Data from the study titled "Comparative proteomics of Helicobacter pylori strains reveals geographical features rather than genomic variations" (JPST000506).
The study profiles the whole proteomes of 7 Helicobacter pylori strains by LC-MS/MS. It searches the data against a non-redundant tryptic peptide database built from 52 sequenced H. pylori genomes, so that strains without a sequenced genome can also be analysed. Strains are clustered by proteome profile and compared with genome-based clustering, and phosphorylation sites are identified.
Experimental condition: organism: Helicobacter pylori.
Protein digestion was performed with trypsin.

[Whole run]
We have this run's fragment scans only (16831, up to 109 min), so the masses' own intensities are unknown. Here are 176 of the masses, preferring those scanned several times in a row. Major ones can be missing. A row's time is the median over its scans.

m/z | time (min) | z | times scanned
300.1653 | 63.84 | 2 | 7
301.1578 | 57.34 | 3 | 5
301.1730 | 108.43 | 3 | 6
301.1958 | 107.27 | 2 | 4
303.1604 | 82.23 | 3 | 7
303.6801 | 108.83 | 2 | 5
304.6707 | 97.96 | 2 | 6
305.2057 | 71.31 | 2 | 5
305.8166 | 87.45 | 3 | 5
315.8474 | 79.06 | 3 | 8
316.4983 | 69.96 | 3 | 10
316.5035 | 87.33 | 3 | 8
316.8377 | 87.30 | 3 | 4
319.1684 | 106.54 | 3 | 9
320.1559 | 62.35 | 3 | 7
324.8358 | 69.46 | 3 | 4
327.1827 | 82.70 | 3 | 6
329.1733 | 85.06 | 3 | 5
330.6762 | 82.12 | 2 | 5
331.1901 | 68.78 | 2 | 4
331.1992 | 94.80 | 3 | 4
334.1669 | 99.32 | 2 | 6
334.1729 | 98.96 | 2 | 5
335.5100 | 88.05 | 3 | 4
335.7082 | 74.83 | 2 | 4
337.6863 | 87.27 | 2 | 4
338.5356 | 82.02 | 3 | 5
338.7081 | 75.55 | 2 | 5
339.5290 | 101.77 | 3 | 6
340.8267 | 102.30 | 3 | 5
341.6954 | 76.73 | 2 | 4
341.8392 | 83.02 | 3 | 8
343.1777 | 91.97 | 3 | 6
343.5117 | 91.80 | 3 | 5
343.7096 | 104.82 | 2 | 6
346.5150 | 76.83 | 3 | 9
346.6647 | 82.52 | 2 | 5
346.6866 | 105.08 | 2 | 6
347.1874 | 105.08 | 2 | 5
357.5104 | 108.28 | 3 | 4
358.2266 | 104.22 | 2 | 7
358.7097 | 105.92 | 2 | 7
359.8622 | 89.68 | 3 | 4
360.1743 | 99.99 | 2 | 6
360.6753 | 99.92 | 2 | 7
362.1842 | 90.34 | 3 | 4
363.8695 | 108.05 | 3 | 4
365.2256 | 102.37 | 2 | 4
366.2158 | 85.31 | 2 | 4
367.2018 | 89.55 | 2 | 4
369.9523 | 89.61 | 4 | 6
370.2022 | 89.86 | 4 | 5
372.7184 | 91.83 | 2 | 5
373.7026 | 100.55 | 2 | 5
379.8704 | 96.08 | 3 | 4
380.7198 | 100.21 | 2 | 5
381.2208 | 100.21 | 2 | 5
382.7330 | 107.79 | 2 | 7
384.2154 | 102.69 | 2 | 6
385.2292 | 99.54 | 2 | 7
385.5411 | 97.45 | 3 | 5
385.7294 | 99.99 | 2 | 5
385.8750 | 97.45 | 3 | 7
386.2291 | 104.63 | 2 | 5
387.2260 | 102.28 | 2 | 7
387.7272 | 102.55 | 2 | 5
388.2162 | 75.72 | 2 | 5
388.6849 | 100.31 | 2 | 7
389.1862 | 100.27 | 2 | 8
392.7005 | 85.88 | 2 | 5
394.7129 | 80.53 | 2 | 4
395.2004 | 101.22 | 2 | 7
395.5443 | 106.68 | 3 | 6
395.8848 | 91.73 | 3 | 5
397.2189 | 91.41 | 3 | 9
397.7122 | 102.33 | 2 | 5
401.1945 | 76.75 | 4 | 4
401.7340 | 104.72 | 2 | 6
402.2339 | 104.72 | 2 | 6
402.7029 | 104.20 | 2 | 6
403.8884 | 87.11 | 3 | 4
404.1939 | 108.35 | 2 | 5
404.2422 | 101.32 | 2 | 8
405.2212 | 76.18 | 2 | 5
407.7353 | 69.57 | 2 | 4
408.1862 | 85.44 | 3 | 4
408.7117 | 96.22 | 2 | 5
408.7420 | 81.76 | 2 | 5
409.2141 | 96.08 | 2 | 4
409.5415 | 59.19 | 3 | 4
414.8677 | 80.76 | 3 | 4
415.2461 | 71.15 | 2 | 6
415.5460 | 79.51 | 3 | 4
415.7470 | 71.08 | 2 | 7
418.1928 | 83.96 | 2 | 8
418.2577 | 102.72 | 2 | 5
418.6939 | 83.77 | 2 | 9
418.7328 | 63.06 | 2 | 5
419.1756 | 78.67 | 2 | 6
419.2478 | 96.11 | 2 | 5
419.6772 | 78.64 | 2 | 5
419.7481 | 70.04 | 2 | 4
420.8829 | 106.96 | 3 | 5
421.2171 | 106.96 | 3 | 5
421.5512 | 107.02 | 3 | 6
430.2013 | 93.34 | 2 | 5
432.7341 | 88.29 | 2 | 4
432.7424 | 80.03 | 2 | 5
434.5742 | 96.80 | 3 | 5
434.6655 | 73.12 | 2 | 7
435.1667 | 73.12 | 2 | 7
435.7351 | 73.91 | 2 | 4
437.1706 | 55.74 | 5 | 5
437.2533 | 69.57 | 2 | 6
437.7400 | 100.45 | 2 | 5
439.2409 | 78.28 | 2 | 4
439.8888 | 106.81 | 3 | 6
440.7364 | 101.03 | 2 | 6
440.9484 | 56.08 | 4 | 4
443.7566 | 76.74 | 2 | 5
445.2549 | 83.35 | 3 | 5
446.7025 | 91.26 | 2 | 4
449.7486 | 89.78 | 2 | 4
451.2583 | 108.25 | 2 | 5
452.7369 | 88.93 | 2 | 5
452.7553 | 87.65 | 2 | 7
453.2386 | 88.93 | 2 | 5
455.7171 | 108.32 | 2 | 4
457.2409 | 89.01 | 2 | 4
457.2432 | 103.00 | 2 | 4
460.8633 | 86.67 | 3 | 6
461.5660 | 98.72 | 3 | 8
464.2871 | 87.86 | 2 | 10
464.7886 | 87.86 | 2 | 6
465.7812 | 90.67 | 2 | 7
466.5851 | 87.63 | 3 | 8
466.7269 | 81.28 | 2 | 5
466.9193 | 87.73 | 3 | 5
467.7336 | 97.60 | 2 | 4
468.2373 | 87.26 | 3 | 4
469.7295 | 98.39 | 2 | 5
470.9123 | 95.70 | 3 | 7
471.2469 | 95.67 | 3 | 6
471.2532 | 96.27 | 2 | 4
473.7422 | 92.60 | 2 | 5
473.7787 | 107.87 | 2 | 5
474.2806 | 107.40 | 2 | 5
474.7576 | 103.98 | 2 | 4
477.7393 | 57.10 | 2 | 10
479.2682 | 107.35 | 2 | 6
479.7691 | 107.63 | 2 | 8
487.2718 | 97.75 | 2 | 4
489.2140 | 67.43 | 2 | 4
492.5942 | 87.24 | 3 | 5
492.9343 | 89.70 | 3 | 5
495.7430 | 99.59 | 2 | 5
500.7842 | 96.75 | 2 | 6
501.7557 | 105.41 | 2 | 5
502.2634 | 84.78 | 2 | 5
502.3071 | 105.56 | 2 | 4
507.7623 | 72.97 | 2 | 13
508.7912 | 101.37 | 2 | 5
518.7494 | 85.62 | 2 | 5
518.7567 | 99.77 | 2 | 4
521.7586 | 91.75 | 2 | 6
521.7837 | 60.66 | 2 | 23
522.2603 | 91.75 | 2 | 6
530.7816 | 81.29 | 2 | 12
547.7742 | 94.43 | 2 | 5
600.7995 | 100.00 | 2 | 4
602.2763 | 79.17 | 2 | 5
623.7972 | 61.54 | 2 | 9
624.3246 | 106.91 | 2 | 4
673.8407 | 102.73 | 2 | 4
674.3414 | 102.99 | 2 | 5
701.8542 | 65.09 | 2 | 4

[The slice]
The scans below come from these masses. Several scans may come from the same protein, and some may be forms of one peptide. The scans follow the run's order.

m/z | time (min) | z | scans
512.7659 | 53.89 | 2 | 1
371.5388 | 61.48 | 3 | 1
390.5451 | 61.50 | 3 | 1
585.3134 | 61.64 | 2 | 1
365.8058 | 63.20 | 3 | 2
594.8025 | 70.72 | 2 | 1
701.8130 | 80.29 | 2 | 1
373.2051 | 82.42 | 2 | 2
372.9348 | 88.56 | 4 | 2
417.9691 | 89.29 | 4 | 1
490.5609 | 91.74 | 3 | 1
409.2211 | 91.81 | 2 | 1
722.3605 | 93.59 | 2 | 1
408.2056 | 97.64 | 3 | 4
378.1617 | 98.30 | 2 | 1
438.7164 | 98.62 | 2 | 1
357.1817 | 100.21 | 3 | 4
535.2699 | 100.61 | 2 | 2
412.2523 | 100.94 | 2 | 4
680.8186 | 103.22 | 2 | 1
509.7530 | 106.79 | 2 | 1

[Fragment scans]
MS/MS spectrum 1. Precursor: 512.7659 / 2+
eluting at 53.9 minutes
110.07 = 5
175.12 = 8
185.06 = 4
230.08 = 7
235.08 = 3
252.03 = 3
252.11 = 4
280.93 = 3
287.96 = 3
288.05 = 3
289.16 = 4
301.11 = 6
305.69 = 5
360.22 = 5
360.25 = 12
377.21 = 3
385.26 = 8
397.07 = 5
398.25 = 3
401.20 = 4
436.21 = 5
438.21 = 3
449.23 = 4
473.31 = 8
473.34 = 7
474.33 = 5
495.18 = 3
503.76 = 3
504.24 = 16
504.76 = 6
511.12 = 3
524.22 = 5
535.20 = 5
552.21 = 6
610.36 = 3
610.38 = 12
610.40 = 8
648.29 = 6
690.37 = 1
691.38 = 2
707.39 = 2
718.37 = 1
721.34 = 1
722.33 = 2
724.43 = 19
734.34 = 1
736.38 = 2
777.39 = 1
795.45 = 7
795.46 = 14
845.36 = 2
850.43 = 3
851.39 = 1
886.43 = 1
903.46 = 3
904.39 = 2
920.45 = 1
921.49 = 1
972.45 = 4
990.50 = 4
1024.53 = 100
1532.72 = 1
Best candidate: NDANHIGKR
Confidence: near certain
Fragment annotation: H immonium 110.07, y1 175.12, b2 230.08, b3 301.11, y5^2 305.69, y4 473.31, prec-H2O^2 503.76, a5 524.22, b5 552.21, y5 610.38, b6-NH3 648.29, y6-NH3 707.39, b7 722.33, y6 724.43, y7 795.46, b8 850.43, prec 1024.53

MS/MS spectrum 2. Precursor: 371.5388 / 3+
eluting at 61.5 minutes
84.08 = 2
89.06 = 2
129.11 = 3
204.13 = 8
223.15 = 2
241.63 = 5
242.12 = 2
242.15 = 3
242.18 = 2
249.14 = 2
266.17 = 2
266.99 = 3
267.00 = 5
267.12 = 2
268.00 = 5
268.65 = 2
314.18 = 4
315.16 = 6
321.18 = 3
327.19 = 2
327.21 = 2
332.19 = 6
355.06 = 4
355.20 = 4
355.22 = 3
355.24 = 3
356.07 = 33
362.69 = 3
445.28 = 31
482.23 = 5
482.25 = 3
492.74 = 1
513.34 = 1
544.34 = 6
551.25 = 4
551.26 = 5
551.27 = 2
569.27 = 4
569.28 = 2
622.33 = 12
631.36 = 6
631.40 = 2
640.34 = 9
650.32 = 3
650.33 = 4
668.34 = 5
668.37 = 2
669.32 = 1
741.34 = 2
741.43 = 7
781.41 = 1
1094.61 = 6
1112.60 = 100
Best candidate: HKTDSVIQGK
Confidence: near certain
Fragment annotation: y2 204.13, y4^2 223.15, b2-NH3 249.14, y3-H2O 314.18, y3-NH3 315.16, y3 332.19, y4 445.28, b4 482.23, y5 544.34, b5-H2O 551.26, b5 569.27, a6 640.34, b6-H2O 650.33, b6 668.34, b7 781.41, prec 1112.60

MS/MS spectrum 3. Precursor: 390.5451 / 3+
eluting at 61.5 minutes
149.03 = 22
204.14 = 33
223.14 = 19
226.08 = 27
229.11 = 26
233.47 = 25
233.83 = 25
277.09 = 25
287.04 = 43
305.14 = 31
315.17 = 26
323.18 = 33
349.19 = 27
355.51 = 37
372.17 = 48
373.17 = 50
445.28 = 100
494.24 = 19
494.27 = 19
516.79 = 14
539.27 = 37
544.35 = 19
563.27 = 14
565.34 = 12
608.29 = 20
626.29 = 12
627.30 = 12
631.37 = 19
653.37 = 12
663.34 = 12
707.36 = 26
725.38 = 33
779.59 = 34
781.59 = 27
Best candidate: [Carbamidomethyl]-HKTDSVIQGK
Confidence: toss-up
Alternatives: H[Carbamidomethyl]KTDSVIQGK (long shot); HK[Carbamidomethyl]TDSVIQGK (long shot)
The doubt is over which residue is modified.
Fragment annotation, taking the likeliest candidate: y4^2 223.14, b5-NH3^2 305.14, y3-NH3 315.17, b2 323.18, y4 445.28, b4 539.27, y5 544.35, b5-H2O 608.29, b5 626.29, y6 631.37, b6-H2O 707.36, b6 725.38

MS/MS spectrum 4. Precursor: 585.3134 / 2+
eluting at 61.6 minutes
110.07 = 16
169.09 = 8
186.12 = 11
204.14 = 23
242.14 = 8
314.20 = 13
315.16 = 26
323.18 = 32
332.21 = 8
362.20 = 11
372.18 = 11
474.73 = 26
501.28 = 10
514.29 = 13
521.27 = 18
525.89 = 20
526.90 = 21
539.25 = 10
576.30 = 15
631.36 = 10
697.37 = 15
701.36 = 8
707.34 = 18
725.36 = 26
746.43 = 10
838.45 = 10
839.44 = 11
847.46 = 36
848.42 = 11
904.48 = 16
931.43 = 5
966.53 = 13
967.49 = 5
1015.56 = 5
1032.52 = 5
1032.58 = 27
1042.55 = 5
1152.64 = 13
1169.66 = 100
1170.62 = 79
Compared with scan 2, the neutral mass is about 57.02 Da heavier. Recurring here: scan 2's y2. Shifted by that mass: that scan's b4 to 539.25, b6 to 725.36, b7 to 838.45.
Best candidate: HK[Carbamidomethyl]TDSVIQGK
Confidence: toss-up
Alternatives: [Carbamidomethyl]-HKTDSVIQGK (long shot); H[Carbamidomethyl]KTDSVIQGK (long shot)
The doubt is over which residue is modified.
Fragment annotation, taking the likeliest candidate: H immonium 110.07, y2-H2O 186.12, y2 204.14, y3-NH3 315.16, b2 323.18, b4 539.25, prec-H2O^2 576.30, b6-H2O 707.34, b6 725.36, b7 838.45, b7 isotope 839.44, y8 847.46, y9-NH3 1015.56, y9 1032.58

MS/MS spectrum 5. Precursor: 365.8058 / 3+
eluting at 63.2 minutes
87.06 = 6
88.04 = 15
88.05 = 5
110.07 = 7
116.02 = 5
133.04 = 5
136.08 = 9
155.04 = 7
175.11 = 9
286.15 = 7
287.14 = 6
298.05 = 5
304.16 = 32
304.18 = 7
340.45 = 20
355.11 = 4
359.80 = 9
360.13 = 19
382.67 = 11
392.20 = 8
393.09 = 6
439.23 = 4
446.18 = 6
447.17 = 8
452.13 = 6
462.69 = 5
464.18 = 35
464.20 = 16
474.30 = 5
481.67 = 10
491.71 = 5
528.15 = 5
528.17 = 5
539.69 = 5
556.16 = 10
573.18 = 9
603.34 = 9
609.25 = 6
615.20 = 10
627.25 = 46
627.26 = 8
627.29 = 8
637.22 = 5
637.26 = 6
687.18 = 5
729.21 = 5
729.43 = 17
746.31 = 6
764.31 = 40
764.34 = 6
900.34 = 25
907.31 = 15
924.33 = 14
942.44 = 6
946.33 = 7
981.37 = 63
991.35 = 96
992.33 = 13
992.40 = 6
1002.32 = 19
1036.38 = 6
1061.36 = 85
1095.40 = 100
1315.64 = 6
Best candidate: NGC[Carbamidomethyl]HYC[Carbamidomethyl]ER
Confidence: near certain
Fragment annotation: a1 87.06, H immonium 110.07, C(cam) immonium 133.04, Y immonium 136.08, b2-NH3 155.04, y1 175.11, y2-H2O 286.15, y2-NH3 287.14, y2 304.16, prec-H2O^3 359.80, prec-NH3^3 360.13, y3-H2O 446.18, y3-NH3 447.17, b4-NH3 452.13, y6^2 462.69, y3 464.18, y4-H2O 609.25, b5-NH3 615.20, y4 627.25, y5-H2O 746.31, y5 764.31, y6-NH3 907.31, y6 924.33, y7 981.37, prec 1095.40

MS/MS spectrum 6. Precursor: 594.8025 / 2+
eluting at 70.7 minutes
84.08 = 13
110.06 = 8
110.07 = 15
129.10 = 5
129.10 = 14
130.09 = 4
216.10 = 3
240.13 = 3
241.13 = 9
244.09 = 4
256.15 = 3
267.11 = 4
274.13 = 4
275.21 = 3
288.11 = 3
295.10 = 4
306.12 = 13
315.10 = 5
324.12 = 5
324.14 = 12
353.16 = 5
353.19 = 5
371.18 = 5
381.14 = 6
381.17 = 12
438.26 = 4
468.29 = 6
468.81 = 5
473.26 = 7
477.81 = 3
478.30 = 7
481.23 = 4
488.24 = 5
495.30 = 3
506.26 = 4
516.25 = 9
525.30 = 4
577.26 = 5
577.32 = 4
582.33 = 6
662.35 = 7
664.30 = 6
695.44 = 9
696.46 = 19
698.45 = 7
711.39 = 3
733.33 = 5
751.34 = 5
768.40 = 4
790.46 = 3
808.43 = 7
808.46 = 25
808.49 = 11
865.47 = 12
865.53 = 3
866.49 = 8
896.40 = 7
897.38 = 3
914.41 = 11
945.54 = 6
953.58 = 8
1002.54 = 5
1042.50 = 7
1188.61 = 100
Best candidate: GE[Carbamidomethyl]HPSVSYKK
Confidence: long shot
Alternatives: [Carbamidomethyl]-GEHPSVSYKK (long shot); GEH[Carbamidomethyl]PSVSYKK (long shot)
The doubt is over which residue is modified.
Fragment annotation, taking the likeliest candidate: K-NH3 immonium 84.08, H immonium 110.07, y1-H2O 129.10, a2 216.10, b2 244.09, y2 275.21, a3 353.16, y8^2 473.26, y4 525.30, b6 664.30, b7-H2O 733.33, b7 751.34, y7 808.46, b8-H2O 896.40, b8 914.41, b9 1042.50, prec 1188.61

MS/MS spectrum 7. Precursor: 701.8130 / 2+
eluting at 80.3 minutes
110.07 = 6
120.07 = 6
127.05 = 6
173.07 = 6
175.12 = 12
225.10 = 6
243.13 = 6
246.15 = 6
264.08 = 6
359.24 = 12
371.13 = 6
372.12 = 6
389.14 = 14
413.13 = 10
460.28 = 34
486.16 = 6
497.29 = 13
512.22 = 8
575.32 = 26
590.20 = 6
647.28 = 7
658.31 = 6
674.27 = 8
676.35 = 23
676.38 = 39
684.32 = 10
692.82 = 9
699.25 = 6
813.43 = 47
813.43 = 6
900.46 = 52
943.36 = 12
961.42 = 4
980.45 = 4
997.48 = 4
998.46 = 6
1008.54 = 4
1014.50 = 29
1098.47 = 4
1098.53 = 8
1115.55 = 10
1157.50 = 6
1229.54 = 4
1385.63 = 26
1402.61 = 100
Best candidate: GDDTNSHTDTLAR
Confidence: near certain
Fragment annotation: H immonium 110.07, y1 175.12, y3 359.24, b4-H2O 371.13, y4 460.28, y5 575.32, b6 590.20, y6 676.35, prec-H2O^2 692.82, y7 813.43, y8 900.46, b9 943.36, y9-NH3 997.48, y9 1014.50, y10-NH3 1098.53, y10 1115.55

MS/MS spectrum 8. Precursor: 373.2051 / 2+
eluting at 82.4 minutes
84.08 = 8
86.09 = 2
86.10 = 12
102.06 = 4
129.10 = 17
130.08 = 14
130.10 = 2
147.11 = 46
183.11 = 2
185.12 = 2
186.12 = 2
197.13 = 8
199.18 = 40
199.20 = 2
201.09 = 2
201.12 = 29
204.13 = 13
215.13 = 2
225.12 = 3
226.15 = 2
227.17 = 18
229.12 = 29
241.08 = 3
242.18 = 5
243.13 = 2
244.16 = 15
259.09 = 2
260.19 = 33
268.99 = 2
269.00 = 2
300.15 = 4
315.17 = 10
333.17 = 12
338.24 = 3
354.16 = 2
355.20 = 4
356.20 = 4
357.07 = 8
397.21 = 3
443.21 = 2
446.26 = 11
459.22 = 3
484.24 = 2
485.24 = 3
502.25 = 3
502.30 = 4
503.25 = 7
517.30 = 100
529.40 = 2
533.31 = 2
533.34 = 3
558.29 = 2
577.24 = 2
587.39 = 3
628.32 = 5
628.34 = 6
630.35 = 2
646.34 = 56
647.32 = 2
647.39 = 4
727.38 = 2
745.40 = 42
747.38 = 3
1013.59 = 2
Best candidate: VEALEGK
Confidence: near certain
Fragment annotation: K-NH3 immonium 84.08, L/I immonium 86.10, y1-H2O 129.10, y1-NH3 130.08, y1 147.11, y2-H2O 186.12, internal EA 201.09, a2 201.12, y2 204.13, internal LE-CO 215.13, internal LE-H2O 225.12, b2 229.12, internal LE 243.13, b3 300.15, y3-H2O 315.17, y3 333.17, internal EALE 443.21, y4 446.26, y5 517.30, y6-H2O 628.34, y6 646.34, prec 745.40

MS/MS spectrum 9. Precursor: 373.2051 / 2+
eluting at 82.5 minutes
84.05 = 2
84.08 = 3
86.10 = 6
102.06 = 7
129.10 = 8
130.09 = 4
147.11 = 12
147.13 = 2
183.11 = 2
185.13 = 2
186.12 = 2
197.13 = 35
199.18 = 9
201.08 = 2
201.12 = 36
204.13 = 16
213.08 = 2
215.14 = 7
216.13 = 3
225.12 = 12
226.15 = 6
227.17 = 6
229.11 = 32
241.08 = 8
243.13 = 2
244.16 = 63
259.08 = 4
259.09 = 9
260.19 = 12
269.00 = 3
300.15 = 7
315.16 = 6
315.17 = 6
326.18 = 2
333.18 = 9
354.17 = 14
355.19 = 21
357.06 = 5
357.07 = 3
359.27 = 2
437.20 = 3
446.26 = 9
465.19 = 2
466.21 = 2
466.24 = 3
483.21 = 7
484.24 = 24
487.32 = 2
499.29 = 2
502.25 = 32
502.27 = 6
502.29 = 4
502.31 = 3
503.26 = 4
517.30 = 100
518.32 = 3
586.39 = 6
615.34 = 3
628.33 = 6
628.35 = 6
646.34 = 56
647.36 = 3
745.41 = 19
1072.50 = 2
The same precursor as scan 8 and at about the same time. Shared peaks include scan 8's b3, y1, y2, y3, y4, y5 and y6.
Best candidate: VEALEGK
Confidence: near certain
Fragment annotation: K-NH3 immonium 84.08, L/I immonium 86.10, y1-H2O 129.10, y1-NH3 130.09, y1 147.11, a2 201.12, y2 204.13, b3 300.15, y6-NH3^2 315.16, y3 333.18, y4 446.26, y5-H2O 499.29, y5 517.30, y6-H2O 628.33, y6 646.34, prec 745.41

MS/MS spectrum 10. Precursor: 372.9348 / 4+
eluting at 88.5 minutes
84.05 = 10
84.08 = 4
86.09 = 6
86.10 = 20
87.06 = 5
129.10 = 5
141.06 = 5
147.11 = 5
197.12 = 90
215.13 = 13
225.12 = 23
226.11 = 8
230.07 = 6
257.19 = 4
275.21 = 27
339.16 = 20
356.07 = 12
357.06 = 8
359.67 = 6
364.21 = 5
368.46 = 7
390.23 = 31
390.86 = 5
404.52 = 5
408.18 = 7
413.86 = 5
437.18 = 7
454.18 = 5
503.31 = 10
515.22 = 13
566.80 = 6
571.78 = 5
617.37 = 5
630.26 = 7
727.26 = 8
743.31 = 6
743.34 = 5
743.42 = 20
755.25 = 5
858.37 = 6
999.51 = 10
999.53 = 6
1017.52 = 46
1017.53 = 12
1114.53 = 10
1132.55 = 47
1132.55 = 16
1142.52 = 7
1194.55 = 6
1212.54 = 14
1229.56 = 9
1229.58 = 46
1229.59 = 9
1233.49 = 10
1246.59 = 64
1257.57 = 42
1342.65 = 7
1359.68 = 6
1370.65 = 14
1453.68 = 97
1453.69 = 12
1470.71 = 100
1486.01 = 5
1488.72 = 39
Best candidate: ELNDERDNIDKK
Confidence: near certain
Fragment annotation: E-H2O immonium 84.05, K-NH3 immonium 84.08, L/I immonium 86.10, y1-H2O 129.10, a2 215.13, b2-H2O 225.12, y2-H2O 257.19, y2 275.21, b3-H2O 339.16, y3 390.23, y4 503.31, internal NDER 515.22, y5 617.37, y8-H2O 999.53, y8 1017.53, y9-H2O 1114.53, y9 1132.55, y10-NH3 1229.58, y10 1246.59, y11-NH3 1342.65, y11 1359.68, prec 1488.72

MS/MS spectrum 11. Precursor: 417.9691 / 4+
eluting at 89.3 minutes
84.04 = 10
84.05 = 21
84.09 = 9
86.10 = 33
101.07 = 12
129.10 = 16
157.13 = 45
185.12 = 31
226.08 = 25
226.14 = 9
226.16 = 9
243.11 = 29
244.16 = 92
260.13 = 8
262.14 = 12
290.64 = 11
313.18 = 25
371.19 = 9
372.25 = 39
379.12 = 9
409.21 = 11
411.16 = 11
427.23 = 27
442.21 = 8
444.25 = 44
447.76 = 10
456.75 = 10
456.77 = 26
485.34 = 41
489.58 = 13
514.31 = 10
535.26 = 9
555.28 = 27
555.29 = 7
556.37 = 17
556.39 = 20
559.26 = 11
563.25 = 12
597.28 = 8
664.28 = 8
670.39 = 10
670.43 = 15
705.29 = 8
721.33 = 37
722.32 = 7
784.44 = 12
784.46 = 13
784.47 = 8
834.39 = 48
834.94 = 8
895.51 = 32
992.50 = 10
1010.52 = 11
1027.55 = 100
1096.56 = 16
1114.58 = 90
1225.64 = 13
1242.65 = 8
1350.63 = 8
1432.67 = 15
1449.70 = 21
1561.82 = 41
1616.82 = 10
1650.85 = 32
Best candidate: ALQNQSDQNNAIKPK
Confidence: near certain
Fragment annotation: L/I immonium 86.10, y2-H2O 226.16, internal QN 243.11, y2 244.16, b3 313.18, y3 372.25, b4-H2O 409.21, b4 427.23, y8^2 456.77, y4 485.34, b5 555.29, y5 556.39, y6 670.43, y7 784.47, prec^2 834.94, y8-NH3 895.51, y9-NH3 1010.52, y9 1027.55, y10-H2O 1096.56, y10 1114.58, y11-NH3 1225.64, y11 1242.65

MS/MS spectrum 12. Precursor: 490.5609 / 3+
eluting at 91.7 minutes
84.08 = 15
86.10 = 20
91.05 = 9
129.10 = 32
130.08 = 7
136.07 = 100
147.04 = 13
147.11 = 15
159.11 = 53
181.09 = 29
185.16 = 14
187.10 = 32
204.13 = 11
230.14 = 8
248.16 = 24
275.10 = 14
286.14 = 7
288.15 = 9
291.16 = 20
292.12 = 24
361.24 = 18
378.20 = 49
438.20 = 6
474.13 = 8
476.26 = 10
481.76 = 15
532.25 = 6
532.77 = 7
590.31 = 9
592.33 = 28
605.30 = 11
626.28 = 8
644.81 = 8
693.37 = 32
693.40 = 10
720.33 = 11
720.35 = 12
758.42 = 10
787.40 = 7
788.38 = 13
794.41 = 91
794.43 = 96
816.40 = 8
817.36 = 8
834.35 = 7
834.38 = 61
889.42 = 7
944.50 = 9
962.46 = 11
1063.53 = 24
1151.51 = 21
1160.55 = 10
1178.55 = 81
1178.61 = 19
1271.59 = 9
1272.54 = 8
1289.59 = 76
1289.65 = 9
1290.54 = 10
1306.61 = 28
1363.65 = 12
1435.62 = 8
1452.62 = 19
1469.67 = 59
Best candidate: YQDTKNDEDLTK
Confidence: near certain
Fragment annotation: K-NH3 immonium 84.08, L/I immonium 86.10, y1-H2O 129.10, y1-NH3 130.08, Y immonium 136.07, y1 147.11, y2-H2O 230.14, y2 248.16, b2-NH3 275.10, b2 292.12, y3 361.24, y4 476.26, y5 605.30, y11-H2O^2 644.81, y6 720.33, y7-NH3 817.36, y7 834.38, y8 962.46, y9 1063.53, y10-H2O 1160.55, y10 1178.55, y11-NH3 1289.59, y11 1306.61

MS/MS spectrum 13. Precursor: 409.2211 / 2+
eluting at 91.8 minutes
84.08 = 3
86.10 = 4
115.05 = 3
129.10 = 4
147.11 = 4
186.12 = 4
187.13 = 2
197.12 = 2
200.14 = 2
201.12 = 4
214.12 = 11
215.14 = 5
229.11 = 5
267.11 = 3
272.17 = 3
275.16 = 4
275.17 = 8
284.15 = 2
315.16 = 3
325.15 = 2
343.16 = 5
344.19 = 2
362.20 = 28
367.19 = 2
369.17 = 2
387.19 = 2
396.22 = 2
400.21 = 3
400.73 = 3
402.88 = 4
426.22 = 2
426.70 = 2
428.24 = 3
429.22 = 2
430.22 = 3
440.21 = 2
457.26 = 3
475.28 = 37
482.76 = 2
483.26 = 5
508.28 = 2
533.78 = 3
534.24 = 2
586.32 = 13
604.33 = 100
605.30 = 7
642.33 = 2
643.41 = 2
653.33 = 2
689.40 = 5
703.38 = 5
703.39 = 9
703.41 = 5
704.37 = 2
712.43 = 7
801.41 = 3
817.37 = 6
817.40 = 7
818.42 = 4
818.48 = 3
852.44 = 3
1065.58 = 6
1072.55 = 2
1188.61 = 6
Best candidate: GGVEISGAK
Confidence: very likely
Fragment annotation: K-NH3 immonium 84.08, L/I immonium 86.10, y1-H2O 129.10, y1 147.11, a3 186.12, y2-NH3 201.12, b3 214.12, y3 275.17, b4-H2O 325.15, b4 343.16, y4-H2O 344.19, y4 362.20, prec-H2O^2 400.21, y5 475.28, y6-H2O 586.32, y6 604.33, b8-H2O 653.33, y7 703.41

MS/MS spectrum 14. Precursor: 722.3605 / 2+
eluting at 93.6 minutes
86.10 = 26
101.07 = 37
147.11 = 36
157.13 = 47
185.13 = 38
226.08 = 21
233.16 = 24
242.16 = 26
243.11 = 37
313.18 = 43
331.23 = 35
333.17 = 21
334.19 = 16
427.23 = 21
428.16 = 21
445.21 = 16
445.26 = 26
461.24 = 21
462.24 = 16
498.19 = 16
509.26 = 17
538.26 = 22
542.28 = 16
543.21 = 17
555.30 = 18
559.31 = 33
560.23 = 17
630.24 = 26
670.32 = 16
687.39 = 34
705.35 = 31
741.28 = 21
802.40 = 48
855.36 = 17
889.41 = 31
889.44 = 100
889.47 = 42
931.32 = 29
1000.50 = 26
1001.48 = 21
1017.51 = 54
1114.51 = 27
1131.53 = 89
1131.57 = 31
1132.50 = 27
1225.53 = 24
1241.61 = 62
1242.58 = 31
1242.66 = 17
Relative to scan 11, this peptide measures about 225.14 Da lighter. The peaks in common include scan 11's b3, b4 and b5. Shifted by that mass: that scan's y9 to 802.40 (y7 here), y10 to 889.44 (y8 here), y11 to 1017.51 (y9 here).
Best candidate: ALQNQSDQNNAIK
Confidence: near certain
Fragment annotation: L/I immonium 86.10, Q immonium 101.07, b2 185.13, b3 313.18, y3 331.23, b4 427.23, y9^2 509.26, b5-NH3 538.26, b5 555.30, y5 559.31, y6 687.39, y7 802.40, y8 889.44, y9 1017.51, y10-NH3 1114.51, y10 1131.53, y11-NH3 1242.58

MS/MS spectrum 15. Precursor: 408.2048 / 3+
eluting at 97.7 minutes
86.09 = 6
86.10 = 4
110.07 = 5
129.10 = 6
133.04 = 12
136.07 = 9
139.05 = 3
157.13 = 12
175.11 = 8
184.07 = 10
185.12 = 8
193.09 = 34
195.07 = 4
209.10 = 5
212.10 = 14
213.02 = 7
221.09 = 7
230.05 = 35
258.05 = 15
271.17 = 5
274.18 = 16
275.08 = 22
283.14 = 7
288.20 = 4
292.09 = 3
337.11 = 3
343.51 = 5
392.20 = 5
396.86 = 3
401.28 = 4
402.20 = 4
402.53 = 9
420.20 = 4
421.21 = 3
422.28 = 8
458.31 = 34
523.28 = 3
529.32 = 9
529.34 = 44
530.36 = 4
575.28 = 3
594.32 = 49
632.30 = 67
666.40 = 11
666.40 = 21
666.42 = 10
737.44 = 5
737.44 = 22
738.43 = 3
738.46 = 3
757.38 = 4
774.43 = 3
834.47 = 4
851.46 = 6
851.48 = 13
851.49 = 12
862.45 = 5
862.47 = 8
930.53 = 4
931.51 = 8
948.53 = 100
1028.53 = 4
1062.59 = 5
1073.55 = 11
Best candidate: C[Carbamidomethyl]NPNAHAGIIR
Confidence: near certain
Fragment annotation: L/I immonium 86.09, H immonium 110.07, a1 133.04, y2-NH3 271.17, b2 275.08, internal PNA 283.14, y2 288.20, y3 401.28, prec-H2O^3 402.20, prec-NH3^3 402.53, internal PNAH 420.20, y4 458.31, y10-NH3^2 523.28, y5 529.34, y6 666.40, y7 737.44, y8-NH3 834.47, y8 851.49, y9-NH3 931.51, y9 948.53, y10 1062.59

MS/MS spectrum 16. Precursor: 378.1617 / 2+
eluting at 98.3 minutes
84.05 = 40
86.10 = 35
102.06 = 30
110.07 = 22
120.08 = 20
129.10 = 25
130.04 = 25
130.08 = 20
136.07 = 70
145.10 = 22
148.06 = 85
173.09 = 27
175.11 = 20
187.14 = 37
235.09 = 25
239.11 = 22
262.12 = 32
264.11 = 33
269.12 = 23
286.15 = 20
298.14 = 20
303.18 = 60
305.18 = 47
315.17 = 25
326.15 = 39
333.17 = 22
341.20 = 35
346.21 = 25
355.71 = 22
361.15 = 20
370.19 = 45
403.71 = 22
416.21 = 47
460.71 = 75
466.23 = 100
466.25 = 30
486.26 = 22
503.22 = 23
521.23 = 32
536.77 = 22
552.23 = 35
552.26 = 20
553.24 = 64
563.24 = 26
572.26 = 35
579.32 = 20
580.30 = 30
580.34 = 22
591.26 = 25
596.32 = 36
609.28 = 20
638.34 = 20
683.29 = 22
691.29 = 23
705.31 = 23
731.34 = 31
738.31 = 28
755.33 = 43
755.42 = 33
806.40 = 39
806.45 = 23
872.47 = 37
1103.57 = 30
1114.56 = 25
Best candidate: TAFNSSE
Confidence: likely
Fragment annotation: E-H2O immonium 84.05, F immonium 120.08, a2 145.10, y1 148.06, y2 235.09, b5-H2O 503.22, b5 521.23

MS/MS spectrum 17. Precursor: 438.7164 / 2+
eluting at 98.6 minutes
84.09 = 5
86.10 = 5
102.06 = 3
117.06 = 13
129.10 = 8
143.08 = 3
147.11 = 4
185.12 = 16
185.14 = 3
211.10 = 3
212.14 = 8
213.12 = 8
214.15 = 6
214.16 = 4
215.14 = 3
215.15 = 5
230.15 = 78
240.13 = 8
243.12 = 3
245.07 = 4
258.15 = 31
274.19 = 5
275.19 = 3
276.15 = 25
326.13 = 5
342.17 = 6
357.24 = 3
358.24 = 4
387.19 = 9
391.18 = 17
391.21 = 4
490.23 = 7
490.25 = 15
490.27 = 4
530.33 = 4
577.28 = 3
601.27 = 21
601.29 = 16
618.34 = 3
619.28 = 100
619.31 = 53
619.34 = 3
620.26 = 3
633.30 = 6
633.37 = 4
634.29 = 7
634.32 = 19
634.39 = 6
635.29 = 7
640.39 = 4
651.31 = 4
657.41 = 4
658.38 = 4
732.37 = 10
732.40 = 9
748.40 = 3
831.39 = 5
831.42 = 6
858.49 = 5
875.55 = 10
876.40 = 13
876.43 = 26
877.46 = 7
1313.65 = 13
Best candidate: EKEVDEK
Confidence: likely
Fragment annotation: y1-H2O 129.10, a2 230.15, b2-H2O 240.13, b2 258.15, y2 276.15, b3 387.19, y3 391.18, y4 490.25, b5 601.29, y5 619.28, prec 876.43

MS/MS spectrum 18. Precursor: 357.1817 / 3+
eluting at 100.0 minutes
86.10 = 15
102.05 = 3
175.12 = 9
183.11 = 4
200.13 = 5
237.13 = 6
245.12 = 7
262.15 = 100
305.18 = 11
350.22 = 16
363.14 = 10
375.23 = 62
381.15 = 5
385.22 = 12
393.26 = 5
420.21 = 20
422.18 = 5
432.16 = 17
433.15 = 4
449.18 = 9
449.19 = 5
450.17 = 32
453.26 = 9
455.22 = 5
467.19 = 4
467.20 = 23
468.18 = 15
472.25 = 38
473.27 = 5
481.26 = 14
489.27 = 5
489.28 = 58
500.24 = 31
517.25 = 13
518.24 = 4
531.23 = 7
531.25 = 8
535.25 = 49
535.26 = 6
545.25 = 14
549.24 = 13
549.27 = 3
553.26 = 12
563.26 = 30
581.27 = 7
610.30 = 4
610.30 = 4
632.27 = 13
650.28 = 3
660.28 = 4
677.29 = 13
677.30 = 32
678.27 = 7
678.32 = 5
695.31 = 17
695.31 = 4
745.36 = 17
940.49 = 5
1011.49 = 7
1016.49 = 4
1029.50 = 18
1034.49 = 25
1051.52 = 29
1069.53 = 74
Best candidate: ENHSINISR
Confidence: near certain
Fragment annotation: L/I immonium 86.10, a1 102.05, y2-NH3 245.12, y2 262.15, b3-H2O 363.14, y3 375.23, b3 381.15, b4-H2O 450.17, b4 468.18, y4-NH3 472.25, y4 489.28, b5-H2O 563.26, b5 581.27, b6-H2O 677.30, b6 695.31, y8 940.49, prec 1069.53

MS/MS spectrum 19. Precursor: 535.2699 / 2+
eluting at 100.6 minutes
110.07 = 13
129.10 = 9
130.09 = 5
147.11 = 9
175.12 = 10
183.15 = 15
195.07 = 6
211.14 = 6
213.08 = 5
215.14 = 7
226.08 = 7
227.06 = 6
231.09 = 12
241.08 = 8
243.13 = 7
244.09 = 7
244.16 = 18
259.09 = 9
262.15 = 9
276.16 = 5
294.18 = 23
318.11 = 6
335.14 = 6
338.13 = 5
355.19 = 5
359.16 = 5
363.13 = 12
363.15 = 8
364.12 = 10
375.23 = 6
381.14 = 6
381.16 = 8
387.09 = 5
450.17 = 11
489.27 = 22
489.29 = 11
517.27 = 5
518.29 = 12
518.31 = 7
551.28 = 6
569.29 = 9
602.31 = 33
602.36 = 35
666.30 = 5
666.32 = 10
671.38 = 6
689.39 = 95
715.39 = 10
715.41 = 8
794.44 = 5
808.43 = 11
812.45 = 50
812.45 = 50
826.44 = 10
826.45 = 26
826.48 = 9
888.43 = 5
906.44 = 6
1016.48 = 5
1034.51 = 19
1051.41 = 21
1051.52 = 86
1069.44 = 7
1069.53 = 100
The same neutral mass as scan 18, at another charge. Shared peaks include that scan's b3, y2, y3 and y4.
Best candidate: ENHSINISR
Confidence: near certain
Fragment annotation: H immonium 110.07, y1 175.12, b2-H2O 226.08, b2-NH3 227.06, b2 244.09, y2 262.15, b3-H2O 363.13, b3-NH3 364.12, y3 375.23, b3 381.16, b4-H2O 450.17, y4 489.27, y5 602.36, y6-H2O 671.38, y6 689.39, y7-H2O 808.43, y7 826.45, prec 1069.53

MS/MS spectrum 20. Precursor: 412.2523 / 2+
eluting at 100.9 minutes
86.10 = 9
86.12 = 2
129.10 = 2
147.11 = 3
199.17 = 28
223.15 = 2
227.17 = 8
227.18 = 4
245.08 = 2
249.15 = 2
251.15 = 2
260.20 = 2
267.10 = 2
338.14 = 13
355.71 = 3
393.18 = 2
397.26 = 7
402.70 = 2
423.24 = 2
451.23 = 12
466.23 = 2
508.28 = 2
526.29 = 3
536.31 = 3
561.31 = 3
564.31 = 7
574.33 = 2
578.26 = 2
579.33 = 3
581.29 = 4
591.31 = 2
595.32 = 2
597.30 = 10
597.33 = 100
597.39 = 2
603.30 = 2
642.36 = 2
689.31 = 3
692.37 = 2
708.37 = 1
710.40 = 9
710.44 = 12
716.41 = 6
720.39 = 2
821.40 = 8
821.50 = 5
Best candidate: LIAEHIK
Confidence: very likely
Fragment annotation: L/I immonium 86.10, y1 147.11, internal HI 251.15, y2 260.20, internal AEH 338.14, y6^2 355.71, y3 397.26, internal IAEH 451.23, y4 526.29, a5 536.31, b5 564.31, y5-H2O 579.33, y5 597.33

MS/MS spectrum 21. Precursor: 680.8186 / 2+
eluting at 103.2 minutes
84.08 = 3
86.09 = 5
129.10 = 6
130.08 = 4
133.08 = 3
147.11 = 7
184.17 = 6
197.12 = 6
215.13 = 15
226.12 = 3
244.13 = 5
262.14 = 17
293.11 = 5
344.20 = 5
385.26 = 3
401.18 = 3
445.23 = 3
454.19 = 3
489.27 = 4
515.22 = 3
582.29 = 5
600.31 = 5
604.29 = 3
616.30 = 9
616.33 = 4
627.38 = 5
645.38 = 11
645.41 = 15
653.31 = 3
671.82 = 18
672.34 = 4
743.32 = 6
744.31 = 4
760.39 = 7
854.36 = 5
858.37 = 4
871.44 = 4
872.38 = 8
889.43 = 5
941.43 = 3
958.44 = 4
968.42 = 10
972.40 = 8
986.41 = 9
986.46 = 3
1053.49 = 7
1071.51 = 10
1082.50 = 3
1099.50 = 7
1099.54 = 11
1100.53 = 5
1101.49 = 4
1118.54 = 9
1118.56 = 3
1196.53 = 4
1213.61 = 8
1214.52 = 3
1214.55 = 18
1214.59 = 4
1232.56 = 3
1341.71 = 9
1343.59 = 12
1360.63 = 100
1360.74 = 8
Best candidate: ELNDERDNIDK
Confidence: near certain
Fragment annotation: L/I immonium 86.09, y1 147.11, a2 215.13, y2-H2O 244.13, y2 262.14, internal DER 401.18, y7^2 445.23, b4-H2O 454.19, y4 489.27, internal NDER 515.22, y5 604.29, y10^2 616.30, prec-H2O^2 671.82, y6 760.39, b7-H2O 854.36, y7-H2O 871.44, b7 872.38, y7 889.43, b8-H2O 968.42, b8 986.41, y8-H2O 986.46, b9 1099.50, y9-NH3 1101.49, b10-H2O 1196.53, b10 1214.52, y10-NH3 1214.55, prec 1360.63

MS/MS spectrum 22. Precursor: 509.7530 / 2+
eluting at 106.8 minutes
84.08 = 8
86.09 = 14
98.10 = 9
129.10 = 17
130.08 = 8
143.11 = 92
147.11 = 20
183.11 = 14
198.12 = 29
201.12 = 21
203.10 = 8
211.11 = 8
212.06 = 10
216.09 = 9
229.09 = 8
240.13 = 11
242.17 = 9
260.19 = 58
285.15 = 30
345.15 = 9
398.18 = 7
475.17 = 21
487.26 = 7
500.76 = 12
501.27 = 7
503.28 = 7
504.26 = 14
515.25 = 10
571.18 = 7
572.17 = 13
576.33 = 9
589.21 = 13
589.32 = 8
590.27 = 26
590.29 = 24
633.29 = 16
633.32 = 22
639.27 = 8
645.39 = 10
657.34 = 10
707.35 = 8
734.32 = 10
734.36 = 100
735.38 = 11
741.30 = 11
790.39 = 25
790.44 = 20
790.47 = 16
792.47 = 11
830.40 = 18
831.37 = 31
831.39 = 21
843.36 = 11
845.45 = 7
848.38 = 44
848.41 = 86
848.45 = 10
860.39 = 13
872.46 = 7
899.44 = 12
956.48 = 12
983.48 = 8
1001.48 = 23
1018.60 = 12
Best candidate: [Carbamidomethyl]-INTEEDIK
Confidence: very likely
Fragment annotation: L/I immonium 86.09, y1-H2O 129.10, y2 260.19, b2 285.15, internal TEED 475.17, prec-H2O^2 500.76, y4 504.26, b4 515.25, y6 734.36, b6-H2O 741.30, y7-H2O 830.40, y7-NH3 831.37, y7 848.41

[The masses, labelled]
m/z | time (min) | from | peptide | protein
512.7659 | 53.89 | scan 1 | NDANHIGKR | rpsA
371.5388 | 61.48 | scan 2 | HKTDSVIQGK | rpsA
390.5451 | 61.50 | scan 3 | [Carbamidomethyl]-HKTDSVIQGK (only a guess) | rpsA, if the peptide is right
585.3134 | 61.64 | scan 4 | HK[Carbamidomethyl]TDSVIQGK (uncertain) | rpsA, if the peptide is right
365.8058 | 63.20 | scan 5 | NGC[Carbamidomethyl]HYC[Carbamidomethyl]ER | Thiol:disulfide interchange protein (A0A4Y4XIH2)
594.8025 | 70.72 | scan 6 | GE[Carbamidomethyl]HPSVSYKK (only a guess) | rpsA, if the peptide is right
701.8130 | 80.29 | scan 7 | GDDTNSHTDTLAR | Agmatine/peptidylarginine deiminase (A0AAE7P5M7)
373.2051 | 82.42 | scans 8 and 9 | VEALEGK | SurA protein (A0A4Y4XKU2)
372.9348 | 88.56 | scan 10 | ELNDERDNIDKK | Thiol:disulfide interchange protein (A0A4Y4XIH2)
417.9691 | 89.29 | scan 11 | ALQNQSDQNNAIKPK | SurA protein (A0A4Y4XKU2)
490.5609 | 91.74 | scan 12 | YQDTKNDEDLTK | Thiol:disulfide interchange protein (A0A4Y4XIH2)
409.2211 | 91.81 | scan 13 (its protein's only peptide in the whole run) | GGVEISGAK | murA (rests on one peptide)
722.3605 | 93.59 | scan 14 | ALQNQSDQNNAIK | SurA protein (A0A4Y4XKU2)
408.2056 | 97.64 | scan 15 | C[Carbamidomethyl]NPNAHAGIIR | nrdA
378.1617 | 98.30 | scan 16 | TAFNSSE (uncertain) | dnaA, if the peptide is right
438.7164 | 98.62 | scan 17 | EKEVDEK (uncertain) | a variant or close relative of pdp, if the peptide is right
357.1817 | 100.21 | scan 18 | ENHSINISR | rpsA
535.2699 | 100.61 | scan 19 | ENHSINISR | rpsA
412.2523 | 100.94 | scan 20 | LIAEHIK | a variant or close relative of SurA protein (A0A4Y4XKU2)
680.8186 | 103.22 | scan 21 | ELNDERDNIDK | Thiol:disulfide interchange protein (A0A4Y4XIH2)
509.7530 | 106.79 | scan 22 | [Carbamidomethyl]-INTEEDIK | nrdA

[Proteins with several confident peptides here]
- Scans 1, 2, 18 and 19: 3 peptides of Small ribosomal subunit protein bS1 (rpsA, P56008). These scans cover residues 155-163, 174-182 and 458-467 of its 556 residues. Scans 3, 4 and 6 may belong here too.
- Scans 5, 10, 12 and 21: 4 peptides of Thiol:disulfide interchange protein (EGV97_06740, A0A4Y4XIH2). These scans cover residues 47-58, 87-94 and 194-205 of its 223 residues.
- Scans 8, 9, 11, 14 and 20: 4 peptides of SurA protein (B0X64_04930, A0A4Y4XKU2) or of its close relatives.
- Scans 15 and 22: 2 peptides of Ribonucleoside-diphosphate reductase subunit alpha (nrdA, P55982). These scans cover residues 411-421 and 507-514 of its 788 residues.